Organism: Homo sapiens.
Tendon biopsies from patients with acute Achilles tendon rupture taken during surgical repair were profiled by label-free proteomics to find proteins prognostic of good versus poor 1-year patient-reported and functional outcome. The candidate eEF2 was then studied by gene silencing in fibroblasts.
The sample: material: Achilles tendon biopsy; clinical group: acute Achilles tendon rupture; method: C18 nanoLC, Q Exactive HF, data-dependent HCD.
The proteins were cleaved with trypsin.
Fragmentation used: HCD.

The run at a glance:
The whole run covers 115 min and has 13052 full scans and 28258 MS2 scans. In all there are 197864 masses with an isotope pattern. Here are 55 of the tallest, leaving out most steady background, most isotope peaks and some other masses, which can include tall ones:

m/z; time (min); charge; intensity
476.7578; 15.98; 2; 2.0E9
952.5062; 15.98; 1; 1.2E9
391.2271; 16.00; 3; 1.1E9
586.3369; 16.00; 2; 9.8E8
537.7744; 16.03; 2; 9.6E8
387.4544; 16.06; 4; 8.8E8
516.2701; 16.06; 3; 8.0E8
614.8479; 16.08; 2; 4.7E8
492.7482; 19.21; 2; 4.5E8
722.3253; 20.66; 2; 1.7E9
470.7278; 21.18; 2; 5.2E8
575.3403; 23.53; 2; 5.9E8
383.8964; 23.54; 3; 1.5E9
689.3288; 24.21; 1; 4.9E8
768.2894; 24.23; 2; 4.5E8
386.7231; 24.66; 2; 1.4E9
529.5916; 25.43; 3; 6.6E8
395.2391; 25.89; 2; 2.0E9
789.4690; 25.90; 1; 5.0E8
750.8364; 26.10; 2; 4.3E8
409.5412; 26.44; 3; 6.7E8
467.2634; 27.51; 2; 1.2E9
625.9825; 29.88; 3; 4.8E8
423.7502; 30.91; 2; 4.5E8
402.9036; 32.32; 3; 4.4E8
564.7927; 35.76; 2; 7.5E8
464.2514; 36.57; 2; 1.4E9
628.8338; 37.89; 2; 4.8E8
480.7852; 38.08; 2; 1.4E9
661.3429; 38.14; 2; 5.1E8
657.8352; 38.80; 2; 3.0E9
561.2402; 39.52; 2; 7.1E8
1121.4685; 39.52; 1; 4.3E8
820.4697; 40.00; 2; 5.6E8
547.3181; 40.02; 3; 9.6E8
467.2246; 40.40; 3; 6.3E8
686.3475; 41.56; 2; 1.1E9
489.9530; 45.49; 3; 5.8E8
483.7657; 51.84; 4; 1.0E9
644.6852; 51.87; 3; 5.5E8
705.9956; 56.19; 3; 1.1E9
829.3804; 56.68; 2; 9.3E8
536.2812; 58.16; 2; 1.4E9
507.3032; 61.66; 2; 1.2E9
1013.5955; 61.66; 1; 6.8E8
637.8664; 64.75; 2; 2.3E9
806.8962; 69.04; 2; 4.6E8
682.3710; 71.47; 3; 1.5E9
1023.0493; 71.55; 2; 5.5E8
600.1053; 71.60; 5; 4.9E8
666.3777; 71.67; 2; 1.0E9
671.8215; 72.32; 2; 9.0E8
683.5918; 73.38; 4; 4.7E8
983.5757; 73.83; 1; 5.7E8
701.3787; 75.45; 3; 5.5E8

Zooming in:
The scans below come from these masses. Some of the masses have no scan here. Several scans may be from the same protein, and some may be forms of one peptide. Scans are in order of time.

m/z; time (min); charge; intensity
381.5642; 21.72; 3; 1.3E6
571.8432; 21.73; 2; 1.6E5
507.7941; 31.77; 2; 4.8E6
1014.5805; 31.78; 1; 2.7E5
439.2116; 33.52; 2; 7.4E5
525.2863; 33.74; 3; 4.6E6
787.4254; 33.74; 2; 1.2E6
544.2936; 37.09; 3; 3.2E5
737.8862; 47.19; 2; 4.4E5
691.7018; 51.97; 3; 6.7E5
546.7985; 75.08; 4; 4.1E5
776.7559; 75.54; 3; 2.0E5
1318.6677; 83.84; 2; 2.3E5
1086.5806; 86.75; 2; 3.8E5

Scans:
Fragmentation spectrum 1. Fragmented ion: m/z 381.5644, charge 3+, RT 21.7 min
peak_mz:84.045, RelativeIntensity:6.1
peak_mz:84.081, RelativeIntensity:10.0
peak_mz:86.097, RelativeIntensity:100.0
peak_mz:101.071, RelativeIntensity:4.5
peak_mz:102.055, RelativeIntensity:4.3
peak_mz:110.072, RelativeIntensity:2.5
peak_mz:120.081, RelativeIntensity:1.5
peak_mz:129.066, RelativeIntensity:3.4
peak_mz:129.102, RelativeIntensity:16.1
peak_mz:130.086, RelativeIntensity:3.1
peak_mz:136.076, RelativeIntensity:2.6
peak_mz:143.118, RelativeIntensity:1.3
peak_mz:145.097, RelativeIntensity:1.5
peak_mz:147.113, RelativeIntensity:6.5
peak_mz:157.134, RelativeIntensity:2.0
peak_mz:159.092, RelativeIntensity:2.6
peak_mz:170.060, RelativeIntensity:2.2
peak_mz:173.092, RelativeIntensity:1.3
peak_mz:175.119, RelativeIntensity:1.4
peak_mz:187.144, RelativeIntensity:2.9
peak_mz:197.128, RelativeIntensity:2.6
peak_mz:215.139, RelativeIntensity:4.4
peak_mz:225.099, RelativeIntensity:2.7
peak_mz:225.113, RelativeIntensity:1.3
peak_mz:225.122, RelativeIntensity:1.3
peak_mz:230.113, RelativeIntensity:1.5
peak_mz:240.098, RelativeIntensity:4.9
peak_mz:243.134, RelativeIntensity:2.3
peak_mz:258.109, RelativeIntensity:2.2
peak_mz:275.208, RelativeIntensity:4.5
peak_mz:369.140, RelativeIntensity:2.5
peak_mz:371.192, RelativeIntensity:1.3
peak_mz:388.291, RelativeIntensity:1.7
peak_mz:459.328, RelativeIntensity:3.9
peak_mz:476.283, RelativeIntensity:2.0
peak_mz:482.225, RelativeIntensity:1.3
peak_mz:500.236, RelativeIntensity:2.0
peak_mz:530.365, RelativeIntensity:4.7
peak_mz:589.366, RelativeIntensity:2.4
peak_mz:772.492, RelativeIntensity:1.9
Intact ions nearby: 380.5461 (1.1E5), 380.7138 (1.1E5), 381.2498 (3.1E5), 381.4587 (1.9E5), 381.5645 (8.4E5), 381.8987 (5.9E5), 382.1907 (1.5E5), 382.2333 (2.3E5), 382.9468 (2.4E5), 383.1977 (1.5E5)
Fragment matches:
mz,ion
147.113,y1 +K
275.208,y2 +K
388.291,y3 +I
459.328,y4 +A
530.365,y5 +A
772.492,y7 +EL
243.134,b2 +IE
371.192,b3 +Q
500.236,b4 +E
129.102,y1-H2O
130.086,y1-NH3
225.122,b2-H2O
482.225,b4-H2O
215.139,a2
230.113,int(EQ-CO)
240.098,int(EQ-H2O)
258.109,int(EQ)
84.045,imm E-H2O
84.081,imm K-NH3
86.097,imm L/I
101.071,imm Q
102.055,imm E
Rank 1: IEQELAAIKK
Confidence in the match: 99%
Next best: -
From: Collagen alpha-1(XII) chain (COL12A1, Q99715)

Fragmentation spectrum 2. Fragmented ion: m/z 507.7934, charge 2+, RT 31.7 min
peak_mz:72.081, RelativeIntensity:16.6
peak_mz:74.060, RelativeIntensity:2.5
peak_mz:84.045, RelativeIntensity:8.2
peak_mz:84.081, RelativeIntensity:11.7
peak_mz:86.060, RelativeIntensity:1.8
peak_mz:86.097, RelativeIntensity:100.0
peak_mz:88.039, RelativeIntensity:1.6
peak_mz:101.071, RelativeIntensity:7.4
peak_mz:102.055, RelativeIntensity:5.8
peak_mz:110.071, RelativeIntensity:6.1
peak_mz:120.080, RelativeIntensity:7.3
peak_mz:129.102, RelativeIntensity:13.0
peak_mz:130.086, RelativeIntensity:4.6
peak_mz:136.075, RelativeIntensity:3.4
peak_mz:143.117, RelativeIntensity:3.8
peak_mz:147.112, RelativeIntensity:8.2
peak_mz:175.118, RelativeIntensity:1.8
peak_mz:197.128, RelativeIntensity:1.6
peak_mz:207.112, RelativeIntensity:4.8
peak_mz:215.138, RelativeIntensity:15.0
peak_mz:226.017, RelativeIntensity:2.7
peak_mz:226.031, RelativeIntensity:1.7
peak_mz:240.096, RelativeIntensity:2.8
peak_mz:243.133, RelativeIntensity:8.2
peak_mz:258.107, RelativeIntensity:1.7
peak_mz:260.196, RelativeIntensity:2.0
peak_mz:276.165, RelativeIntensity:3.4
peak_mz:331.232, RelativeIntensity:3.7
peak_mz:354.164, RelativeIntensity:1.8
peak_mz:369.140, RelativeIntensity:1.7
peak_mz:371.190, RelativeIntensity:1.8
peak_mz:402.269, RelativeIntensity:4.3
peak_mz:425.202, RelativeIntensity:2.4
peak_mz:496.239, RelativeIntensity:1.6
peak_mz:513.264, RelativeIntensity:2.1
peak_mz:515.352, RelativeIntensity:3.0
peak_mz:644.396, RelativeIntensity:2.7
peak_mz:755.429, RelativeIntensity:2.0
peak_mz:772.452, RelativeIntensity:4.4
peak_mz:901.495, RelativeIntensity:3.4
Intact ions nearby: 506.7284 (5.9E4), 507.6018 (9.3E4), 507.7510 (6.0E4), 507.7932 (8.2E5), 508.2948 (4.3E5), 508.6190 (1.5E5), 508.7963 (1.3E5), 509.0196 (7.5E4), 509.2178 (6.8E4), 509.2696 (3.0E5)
Relative to scan 1, the neutral mass is about 128.10 Da lighter. The peaks in common include scan 1's b2, b3 and y1. Shifted by that mass: scan 1's y3 to 260.196 (y2 here), y4 to 331.232 (y3 here), y5 to 402.269 (y4 here), y7 to 644.396 (y6 here).
Fragment matches:
mz,ion
147.112,y1 +K
260.196,y2 +I
331.232,y3 +A
402.269,y4 +A
515.352,y5 +L
644.396,y6 +E
772.452,y7 +Q
901.495,y8 +E
243.133,b2 +IE
371.190,b3 +Q
129.102,y1-H2O
130.086,y1-NH3
755.429,y7-NH3
354.164,b3-NH3
215.138,a2
240.096,int(EQ-H2O)
258.107,int(EQ)
84.045,imm E-H2O
84.081,imm K-NH3
86.097,imm L/I
101.071,imm Q
102.055,imm E
Rank 1: IEQELAAIK
Confidence in the match: 99%
Next best: -
From: Collagen alpha-1(XII) chain (COL12A1, Q99715)

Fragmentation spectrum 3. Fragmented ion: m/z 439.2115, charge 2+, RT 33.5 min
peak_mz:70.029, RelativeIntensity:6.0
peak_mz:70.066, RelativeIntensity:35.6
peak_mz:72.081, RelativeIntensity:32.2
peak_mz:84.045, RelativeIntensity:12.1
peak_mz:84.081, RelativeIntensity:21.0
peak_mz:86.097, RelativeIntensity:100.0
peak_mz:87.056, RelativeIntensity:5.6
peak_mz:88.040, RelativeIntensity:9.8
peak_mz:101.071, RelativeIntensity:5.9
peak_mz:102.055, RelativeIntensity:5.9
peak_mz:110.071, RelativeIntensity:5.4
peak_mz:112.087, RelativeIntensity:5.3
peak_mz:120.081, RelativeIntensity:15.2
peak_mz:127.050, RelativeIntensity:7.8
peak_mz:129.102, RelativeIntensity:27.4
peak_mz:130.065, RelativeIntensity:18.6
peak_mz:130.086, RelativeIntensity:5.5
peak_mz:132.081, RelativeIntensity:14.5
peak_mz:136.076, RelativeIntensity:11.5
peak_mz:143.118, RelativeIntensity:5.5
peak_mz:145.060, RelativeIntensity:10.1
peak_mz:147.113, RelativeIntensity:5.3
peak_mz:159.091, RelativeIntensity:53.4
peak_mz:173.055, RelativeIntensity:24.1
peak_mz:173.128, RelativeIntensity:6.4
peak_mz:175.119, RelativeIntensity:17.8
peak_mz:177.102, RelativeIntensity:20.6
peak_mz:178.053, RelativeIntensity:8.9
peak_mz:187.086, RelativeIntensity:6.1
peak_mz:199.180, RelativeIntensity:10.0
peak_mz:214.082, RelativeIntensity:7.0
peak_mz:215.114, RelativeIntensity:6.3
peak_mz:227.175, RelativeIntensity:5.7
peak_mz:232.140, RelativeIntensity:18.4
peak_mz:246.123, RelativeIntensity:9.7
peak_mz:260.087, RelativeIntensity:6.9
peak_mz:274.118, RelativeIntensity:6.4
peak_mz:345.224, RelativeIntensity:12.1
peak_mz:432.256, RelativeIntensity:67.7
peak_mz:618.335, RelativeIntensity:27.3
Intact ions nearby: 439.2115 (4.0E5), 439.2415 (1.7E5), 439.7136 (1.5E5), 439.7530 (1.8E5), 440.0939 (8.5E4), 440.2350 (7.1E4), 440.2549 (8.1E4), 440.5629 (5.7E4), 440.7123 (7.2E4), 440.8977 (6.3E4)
Fragment matches:
mz,ion
175.119,y1 +R
232.140,y2 +G
345.224,y3 +I
432.256,y4 +S
618.335,y5 +W
173.055,b2 +DG
260.087,b3 +S
215.114,y2-NH3
88.040,a1
145.060,a2
246.123,int(SW-CO)
274.118,int(SW)
86.097,imm L/I
112.087,imm R-NH3
159.091,imm W
Rank 1: DGSWSIGR
Confidence in the match: 99%
Next best: -
From: Collagen alpha-1(XII) chain (COL12A1, Q99715) (or a close relative)

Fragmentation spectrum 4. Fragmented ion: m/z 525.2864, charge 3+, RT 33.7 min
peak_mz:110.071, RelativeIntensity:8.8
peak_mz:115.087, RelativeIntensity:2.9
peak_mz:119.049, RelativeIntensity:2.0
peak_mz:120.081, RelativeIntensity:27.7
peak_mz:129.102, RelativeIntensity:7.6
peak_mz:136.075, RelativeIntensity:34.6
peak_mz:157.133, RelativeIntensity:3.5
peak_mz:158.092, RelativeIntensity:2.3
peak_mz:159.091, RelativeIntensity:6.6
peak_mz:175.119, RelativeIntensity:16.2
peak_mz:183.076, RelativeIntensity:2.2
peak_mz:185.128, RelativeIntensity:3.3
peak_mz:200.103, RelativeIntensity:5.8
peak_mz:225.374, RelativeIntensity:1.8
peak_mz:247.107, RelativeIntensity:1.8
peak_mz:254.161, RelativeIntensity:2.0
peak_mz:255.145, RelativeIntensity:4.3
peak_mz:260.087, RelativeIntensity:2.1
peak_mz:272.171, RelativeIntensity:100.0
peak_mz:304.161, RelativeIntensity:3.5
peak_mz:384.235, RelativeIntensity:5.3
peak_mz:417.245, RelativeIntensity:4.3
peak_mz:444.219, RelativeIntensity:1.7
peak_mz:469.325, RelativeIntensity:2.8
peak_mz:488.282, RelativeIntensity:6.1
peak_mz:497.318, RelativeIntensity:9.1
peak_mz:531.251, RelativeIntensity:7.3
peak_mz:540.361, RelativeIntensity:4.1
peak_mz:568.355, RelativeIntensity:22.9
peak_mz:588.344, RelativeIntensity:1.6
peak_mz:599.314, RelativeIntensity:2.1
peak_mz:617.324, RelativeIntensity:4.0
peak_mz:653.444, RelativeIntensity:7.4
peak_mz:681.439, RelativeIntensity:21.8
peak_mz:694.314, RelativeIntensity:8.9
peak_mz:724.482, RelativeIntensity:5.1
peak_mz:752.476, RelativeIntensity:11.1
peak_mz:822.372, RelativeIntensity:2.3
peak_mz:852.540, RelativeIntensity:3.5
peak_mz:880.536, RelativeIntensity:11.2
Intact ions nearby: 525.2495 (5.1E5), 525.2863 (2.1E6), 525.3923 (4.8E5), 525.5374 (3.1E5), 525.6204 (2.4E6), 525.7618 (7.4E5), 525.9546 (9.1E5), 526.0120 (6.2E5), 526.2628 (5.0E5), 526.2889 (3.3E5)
Fragment matches:
mz,ion
175.119,y1 +R
272.171,y2 +P
444.219,y4 +GD
531.251,y5 +S
694.314,y6 +Y
822.372,y7 +Q
384.235,b3 +RVQ
497.318,b4 +I
568.355,b5 +A
681.439,b6 +L
752.476,b7 +A
880.536,b8 +Q
158.092,y1-NH3
254.161,y2-H2O
255.145,y2-NH3
120.081,b2-NH3(2+)
469.325,a4
540.361,a5
653.444,a6
724.482,a7
852.540,a8
157.133,int(IA-CO)
185.128,int(IA)
200.103,int(AQ)
260.087,int(SGD)
136.075,imm Y
Rank 1: RVQIALAQYSGDPR
Confidence in the match: 99%
Next best: -
From: Collagen alpha-1(XII) chain (COL12A1, Q99715)

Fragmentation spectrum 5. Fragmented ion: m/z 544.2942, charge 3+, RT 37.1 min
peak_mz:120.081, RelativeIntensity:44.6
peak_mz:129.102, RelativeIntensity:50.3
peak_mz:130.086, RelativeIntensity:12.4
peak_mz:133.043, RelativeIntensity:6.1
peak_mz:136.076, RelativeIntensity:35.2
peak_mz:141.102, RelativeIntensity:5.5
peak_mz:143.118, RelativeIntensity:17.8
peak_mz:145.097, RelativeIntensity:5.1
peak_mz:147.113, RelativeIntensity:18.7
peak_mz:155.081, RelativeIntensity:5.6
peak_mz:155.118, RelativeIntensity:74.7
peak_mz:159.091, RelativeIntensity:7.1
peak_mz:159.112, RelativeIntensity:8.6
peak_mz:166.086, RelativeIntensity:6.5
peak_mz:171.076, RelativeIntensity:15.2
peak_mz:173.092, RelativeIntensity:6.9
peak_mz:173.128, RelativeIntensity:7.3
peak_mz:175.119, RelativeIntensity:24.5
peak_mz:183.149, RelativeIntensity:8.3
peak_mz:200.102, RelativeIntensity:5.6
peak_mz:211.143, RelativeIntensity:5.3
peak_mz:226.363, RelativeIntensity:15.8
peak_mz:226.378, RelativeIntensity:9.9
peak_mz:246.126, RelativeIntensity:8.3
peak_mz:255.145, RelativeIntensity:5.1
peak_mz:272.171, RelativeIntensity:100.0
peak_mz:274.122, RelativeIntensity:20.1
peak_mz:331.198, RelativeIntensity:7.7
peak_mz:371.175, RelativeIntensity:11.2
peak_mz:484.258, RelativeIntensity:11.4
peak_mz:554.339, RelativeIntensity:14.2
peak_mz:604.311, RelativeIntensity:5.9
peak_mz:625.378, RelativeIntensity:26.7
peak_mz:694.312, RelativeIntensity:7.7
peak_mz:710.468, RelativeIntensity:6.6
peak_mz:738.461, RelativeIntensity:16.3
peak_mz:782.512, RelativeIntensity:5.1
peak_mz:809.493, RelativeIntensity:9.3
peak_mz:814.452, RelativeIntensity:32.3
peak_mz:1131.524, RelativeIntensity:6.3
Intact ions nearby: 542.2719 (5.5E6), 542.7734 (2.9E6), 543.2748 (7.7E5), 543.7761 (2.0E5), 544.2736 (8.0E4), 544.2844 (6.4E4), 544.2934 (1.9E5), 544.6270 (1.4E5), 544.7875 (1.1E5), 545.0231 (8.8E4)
Against scan 4, this peptide measures about 57.02 Da heavier. Recurring here: that scan's y1, y2 and y6. Moved by the same mass: that scan's b4 to 554.339, b5 to 625.378, b6 to 738.461, b7 to 809.493.
Fragment matches:
mz,ion
175.119,y1 +R
272.171,y2 +P
694.312,y6
554.339,b4
625.378,b5 +A
738.461,b6 +L
809.493,b7 +A
255.145,y2-NH3
710.468,a6
136.076,imm Y
Rank 1: [+57.0215]-RVQIALAQYSGDPR
Confidence in the match: 60%
Next best: other 40%
From: Collagen alpha-1(XII) chain (COL12A1, Q99715), if the peptide is right

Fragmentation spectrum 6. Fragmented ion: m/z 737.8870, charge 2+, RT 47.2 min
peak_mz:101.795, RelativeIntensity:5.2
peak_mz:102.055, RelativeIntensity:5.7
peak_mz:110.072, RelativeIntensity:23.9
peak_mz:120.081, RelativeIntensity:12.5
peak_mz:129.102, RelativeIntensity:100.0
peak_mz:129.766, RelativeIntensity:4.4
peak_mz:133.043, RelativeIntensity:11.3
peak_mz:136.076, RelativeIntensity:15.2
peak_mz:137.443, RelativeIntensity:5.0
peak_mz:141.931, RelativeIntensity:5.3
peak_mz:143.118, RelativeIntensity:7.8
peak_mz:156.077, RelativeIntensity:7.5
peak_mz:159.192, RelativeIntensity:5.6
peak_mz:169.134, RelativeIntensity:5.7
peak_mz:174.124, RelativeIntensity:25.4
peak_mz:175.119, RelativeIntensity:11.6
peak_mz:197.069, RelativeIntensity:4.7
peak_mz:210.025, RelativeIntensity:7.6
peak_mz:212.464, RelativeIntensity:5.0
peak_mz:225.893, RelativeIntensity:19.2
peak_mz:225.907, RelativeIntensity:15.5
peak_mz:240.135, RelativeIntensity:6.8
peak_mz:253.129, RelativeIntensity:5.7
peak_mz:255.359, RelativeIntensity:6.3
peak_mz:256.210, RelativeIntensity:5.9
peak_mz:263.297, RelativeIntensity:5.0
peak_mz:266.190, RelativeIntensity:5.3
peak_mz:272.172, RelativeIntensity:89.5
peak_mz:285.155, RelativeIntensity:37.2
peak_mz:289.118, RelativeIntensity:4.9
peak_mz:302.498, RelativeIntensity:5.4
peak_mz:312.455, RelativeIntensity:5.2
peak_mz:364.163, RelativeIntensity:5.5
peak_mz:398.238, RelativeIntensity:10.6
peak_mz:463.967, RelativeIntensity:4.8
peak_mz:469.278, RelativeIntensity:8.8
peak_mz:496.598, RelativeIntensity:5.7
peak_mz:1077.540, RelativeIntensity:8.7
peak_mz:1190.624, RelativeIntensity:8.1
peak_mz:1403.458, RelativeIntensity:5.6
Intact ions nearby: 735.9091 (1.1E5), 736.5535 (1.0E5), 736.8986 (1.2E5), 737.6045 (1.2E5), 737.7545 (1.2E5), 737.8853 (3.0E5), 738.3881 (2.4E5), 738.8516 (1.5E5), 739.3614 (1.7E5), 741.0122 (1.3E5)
Fragment matches:
mz,ion
175.119,y1 +R
272.172,y2 +P
1077.540,y10
1190.624,y11 +I
285.155,b2 +[+57.0215]-VQ
398.238,b3 +I
469.278,b4 +A
129.102,a1
136.076,imm Y
Rank 1: [+57.0215]-VQIALAQYSGDPR
Confidence in the match: 40%
Next best: other 60%
From: Collagen alpha-1(XII) chain (COL12A1, Q99715), if the peptide is right

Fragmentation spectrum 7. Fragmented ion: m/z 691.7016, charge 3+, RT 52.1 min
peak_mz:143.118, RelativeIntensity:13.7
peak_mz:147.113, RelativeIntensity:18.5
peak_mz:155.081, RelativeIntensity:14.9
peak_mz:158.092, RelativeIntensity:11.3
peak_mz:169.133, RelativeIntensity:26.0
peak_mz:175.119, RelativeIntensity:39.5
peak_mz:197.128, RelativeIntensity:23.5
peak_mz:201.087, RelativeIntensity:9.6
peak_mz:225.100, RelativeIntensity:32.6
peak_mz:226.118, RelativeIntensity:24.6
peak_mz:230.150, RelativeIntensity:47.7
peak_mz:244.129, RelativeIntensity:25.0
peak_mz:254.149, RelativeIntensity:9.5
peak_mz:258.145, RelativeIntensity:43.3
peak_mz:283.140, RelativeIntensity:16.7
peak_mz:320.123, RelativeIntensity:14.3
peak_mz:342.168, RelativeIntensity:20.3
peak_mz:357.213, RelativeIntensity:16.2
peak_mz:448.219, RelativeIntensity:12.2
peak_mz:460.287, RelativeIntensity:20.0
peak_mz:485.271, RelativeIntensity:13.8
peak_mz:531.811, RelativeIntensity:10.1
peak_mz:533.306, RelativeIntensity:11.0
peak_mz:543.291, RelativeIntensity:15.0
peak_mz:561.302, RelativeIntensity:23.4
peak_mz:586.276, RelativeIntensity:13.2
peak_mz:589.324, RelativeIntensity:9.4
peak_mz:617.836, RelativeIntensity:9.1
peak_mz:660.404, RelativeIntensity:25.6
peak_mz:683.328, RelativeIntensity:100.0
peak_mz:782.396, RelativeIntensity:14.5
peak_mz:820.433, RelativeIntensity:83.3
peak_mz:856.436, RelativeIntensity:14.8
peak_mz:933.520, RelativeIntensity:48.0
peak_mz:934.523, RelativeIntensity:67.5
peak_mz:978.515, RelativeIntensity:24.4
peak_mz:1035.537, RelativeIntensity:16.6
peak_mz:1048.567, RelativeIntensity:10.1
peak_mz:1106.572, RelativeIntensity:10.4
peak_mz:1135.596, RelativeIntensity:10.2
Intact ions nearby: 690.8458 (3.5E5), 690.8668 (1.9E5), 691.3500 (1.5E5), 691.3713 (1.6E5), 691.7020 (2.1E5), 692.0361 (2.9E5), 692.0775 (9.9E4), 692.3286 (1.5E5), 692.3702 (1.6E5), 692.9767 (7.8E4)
Fragment matches:
mz,ion
175.119,y1 +R
586.276,y5
683.328,y6 +P
342.168,y6(2+)
782.396,y7 +V
978.515,y9 +PV
1035.537,y10 +G
1106.572,y11 +A
258.145,b2 +[+57.0215]-TV
357.213,b3 +V
485.271,b4 +Q
158.092,y1-NH3
230.150,a2
226.118,int(AGP)
244.129,int(SVG)
254.149,int(GPV)
Rank 1: [+57.0215]-TVVQPSVGAAAGPVVPPC[+57.0215]PGR
Confidence in the match: 65%
Next best: other 35%
From: Alpha-2-HS-glycoprotein (AHSG, P02765), if the peptide is right

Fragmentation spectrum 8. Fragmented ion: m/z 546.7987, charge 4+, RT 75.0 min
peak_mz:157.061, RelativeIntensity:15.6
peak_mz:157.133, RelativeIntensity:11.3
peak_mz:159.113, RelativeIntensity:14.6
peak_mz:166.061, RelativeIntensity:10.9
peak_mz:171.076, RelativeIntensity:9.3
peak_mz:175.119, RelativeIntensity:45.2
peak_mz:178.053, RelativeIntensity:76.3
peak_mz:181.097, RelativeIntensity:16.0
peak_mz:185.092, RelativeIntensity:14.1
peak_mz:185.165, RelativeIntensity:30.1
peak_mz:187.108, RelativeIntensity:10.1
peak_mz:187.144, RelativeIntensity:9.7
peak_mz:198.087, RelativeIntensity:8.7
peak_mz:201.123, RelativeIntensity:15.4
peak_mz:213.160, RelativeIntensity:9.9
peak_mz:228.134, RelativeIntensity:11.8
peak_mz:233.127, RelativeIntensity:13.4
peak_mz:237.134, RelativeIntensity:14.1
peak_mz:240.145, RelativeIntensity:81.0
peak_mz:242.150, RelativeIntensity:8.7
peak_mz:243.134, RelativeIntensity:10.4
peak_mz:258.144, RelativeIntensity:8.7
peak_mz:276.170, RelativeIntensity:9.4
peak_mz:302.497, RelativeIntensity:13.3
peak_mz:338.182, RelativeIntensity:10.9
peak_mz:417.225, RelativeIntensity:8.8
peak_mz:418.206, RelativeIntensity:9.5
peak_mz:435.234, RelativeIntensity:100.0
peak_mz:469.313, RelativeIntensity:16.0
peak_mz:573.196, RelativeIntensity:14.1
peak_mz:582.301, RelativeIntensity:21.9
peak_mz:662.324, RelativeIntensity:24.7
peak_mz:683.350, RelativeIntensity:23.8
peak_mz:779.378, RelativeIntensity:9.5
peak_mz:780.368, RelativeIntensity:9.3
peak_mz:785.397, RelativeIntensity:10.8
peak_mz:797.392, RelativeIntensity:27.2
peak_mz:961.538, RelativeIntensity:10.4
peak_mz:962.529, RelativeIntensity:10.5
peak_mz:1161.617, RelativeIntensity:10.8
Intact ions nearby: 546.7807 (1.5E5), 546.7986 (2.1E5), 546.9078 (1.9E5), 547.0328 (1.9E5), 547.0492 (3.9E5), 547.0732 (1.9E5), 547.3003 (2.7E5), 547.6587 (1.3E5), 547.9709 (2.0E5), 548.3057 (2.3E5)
Fragment matches:
mz,ion
175.119,y1 +R
338.182,y2 +Y
435.234,y3 +P
582.301,y4 +F
683.350,y5 +T
797.392,y6 +N
276.170,b2 +KF
961.538,b8
417.225,y3-H2O
418.206,y3-NH3
779.378,y6-H2O
780.368,y6-NH3
Rank 1: KFTKVEDIIEAINTFPYR
Confidence in the match: 90%
Next best: -
From: Collagen alpha-1(XII) chain (COL12A1, Q99715)

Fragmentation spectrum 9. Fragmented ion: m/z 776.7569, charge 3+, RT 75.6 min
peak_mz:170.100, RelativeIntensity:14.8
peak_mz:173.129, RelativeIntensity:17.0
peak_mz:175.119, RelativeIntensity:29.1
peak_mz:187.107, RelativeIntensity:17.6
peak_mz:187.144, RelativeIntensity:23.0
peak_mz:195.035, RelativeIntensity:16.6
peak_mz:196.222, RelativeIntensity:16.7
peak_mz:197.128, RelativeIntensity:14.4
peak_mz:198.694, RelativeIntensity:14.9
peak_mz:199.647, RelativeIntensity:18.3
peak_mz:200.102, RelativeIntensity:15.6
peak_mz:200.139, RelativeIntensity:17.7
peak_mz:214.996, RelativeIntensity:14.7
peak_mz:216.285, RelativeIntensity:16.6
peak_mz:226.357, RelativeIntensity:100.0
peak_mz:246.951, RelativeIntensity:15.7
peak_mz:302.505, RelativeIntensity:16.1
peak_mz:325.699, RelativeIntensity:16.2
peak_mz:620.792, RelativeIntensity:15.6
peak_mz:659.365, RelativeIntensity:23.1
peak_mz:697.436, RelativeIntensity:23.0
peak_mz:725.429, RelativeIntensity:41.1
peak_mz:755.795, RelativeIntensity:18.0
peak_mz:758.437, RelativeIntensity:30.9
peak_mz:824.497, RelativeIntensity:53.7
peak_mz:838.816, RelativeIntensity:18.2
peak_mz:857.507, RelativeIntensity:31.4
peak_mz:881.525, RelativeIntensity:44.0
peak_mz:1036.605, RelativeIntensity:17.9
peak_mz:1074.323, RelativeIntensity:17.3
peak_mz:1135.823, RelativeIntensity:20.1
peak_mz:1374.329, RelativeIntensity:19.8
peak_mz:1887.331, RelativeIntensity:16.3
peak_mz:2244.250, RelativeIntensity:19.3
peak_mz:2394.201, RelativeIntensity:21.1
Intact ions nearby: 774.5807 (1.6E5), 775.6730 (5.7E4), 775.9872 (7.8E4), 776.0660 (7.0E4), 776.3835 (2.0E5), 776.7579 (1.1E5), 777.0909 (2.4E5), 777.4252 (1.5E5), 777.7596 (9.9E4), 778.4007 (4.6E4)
Fragment matches:
mz,ion
175.119,y1 +R
659.365,y5
758.437,y6 +V
857.507,y7 +V
725.429,b6
824.497,b7 +V
881.525,b8 +G
697.436,a6
Rank 1: [+57.0215]-RLGELVVGPYDNTVVLEELR
Confidence in the match: 25%
Next best: RLGE[+57.0215]LVVGPYDNTVVLEELR 5%; other 70%
The fragments leave the site open.
From: Collagen alpha-1(XII) chain (COL12A1, Q99715), if the peptide is right

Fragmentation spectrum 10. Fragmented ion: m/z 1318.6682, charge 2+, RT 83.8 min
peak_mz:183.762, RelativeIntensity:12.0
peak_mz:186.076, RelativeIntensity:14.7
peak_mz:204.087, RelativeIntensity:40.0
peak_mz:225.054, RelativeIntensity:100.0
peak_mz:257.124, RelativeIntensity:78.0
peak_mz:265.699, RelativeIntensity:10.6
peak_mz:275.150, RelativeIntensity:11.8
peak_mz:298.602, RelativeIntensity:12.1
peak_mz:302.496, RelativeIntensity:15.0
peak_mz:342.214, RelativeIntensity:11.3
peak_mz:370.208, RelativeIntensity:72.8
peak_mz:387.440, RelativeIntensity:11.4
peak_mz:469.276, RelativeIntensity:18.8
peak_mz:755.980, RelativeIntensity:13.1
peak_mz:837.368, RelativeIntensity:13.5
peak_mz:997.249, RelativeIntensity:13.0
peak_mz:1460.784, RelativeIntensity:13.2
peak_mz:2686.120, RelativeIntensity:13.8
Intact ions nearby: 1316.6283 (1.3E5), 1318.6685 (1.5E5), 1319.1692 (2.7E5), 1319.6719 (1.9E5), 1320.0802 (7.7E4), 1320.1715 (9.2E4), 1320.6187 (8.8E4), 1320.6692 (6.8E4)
Fragment matches:
mz,ion
837.368,y8
257.124,b2 +[+57.0215]-AQ
370.208,b3 +L
469.276,b4 +V
342.214,a3
Rank 1: [+57.0215]-AQLVPLPPSTYVEFTVSGTDC[+57.0215]VAK
Confidence in the match: 40%
Next best: other 60%
From: Alpha-2-HS-glycoprotein (AHSG, P02765), if the peptide is right

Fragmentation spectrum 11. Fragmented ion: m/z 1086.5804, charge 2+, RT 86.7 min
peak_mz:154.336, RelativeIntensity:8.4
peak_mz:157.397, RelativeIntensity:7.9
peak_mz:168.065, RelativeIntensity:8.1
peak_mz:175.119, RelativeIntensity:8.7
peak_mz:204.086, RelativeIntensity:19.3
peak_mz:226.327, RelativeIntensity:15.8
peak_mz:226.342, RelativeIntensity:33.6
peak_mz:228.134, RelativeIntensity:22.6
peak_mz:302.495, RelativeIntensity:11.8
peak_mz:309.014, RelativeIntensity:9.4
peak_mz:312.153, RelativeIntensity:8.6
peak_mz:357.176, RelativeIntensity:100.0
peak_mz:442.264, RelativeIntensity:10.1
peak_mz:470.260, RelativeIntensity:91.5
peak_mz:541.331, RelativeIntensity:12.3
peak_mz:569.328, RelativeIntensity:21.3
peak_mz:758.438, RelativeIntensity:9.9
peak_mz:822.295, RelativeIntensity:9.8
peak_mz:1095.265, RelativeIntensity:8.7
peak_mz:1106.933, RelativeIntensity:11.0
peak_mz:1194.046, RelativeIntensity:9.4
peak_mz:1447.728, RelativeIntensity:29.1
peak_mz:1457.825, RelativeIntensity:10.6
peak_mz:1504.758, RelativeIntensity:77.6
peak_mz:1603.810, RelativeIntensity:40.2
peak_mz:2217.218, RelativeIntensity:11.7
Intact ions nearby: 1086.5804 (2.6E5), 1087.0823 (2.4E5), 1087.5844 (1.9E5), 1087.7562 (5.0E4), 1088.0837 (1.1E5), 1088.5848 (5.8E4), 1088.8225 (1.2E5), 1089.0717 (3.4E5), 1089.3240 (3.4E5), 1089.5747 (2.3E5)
Fragment matches:
mz,ion
175.119,y1 +R
758.438,y6
1447.728,y12
1504.758,y13 +G
228.134,b2 +[+57.0215]-LG
357.176,b3 +E
470.260,b4 +L
569.328,b5 +V
442.264,a4
541.331,a5
Rank 1: [+57.0215]-LGELVVGPYDNTVVLEELR
Confidence in the match: 40%
Next best: other 60%
From: Collagen alpha-1(XII) chain (COL12A1, Q99715), if the peptide is right

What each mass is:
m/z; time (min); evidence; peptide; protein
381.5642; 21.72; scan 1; IEQELAAIKK; COL12A1
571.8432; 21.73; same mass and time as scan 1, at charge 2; IEQELAAIKK; COL12A1
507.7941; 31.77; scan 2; IEQELAAIK; COL12A1
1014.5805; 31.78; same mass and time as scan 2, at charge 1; IEQELAAIK; COL12A1
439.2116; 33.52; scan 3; DGSWSIGR; COL12A1 (or a close relative)
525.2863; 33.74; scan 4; RVQIALAQYSGDPR; COL12A1
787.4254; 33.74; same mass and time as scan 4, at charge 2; RVQIALAQYSGDPR; COL12A1
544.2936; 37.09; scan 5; [+57.0215]-RVQIALAQYSGDPR (uncertain); COL12A1, if the peptide is right
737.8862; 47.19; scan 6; [+57.0215]-VQIALAQYSGDPR (only a guess); COL12A1, if the peptide is right
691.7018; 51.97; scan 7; [+57.0215]-TVVQPSVGAAAGPVVPPC[+57.0215]PGR (uncertain); AHSG, if the peptide is right
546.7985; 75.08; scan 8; KFTKVEDIIEAINTFPYR; COL12A1
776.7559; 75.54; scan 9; [+57.0215]-RLGELVVGPYDNTVVLEELR (only a guess); COL12A1, if the peptide is right
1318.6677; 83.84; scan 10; [+57.0215]-AQLVPLPPSTYVEFTVSGTDC[+57.0215]VAK (only a guess); AHSG, if the peptide is right
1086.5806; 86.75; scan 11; [+57.0215]-LGELVVGPYDNTVVLEELR (only a guess); COL12A1, if the peptide is right

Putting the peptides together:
- Scans 1, 2, 3, 4 and 8: 5 peptides of Collagen alpha-1(XII) chain (COL12A1, Q99715). These scans cover residues 496-513, 620-629, 1205-1212 and 1235-1248 of its 3063 residues. 1 of the peptides could also come from a close relative. Scans 5, 6, 9 and 11 may belong here too.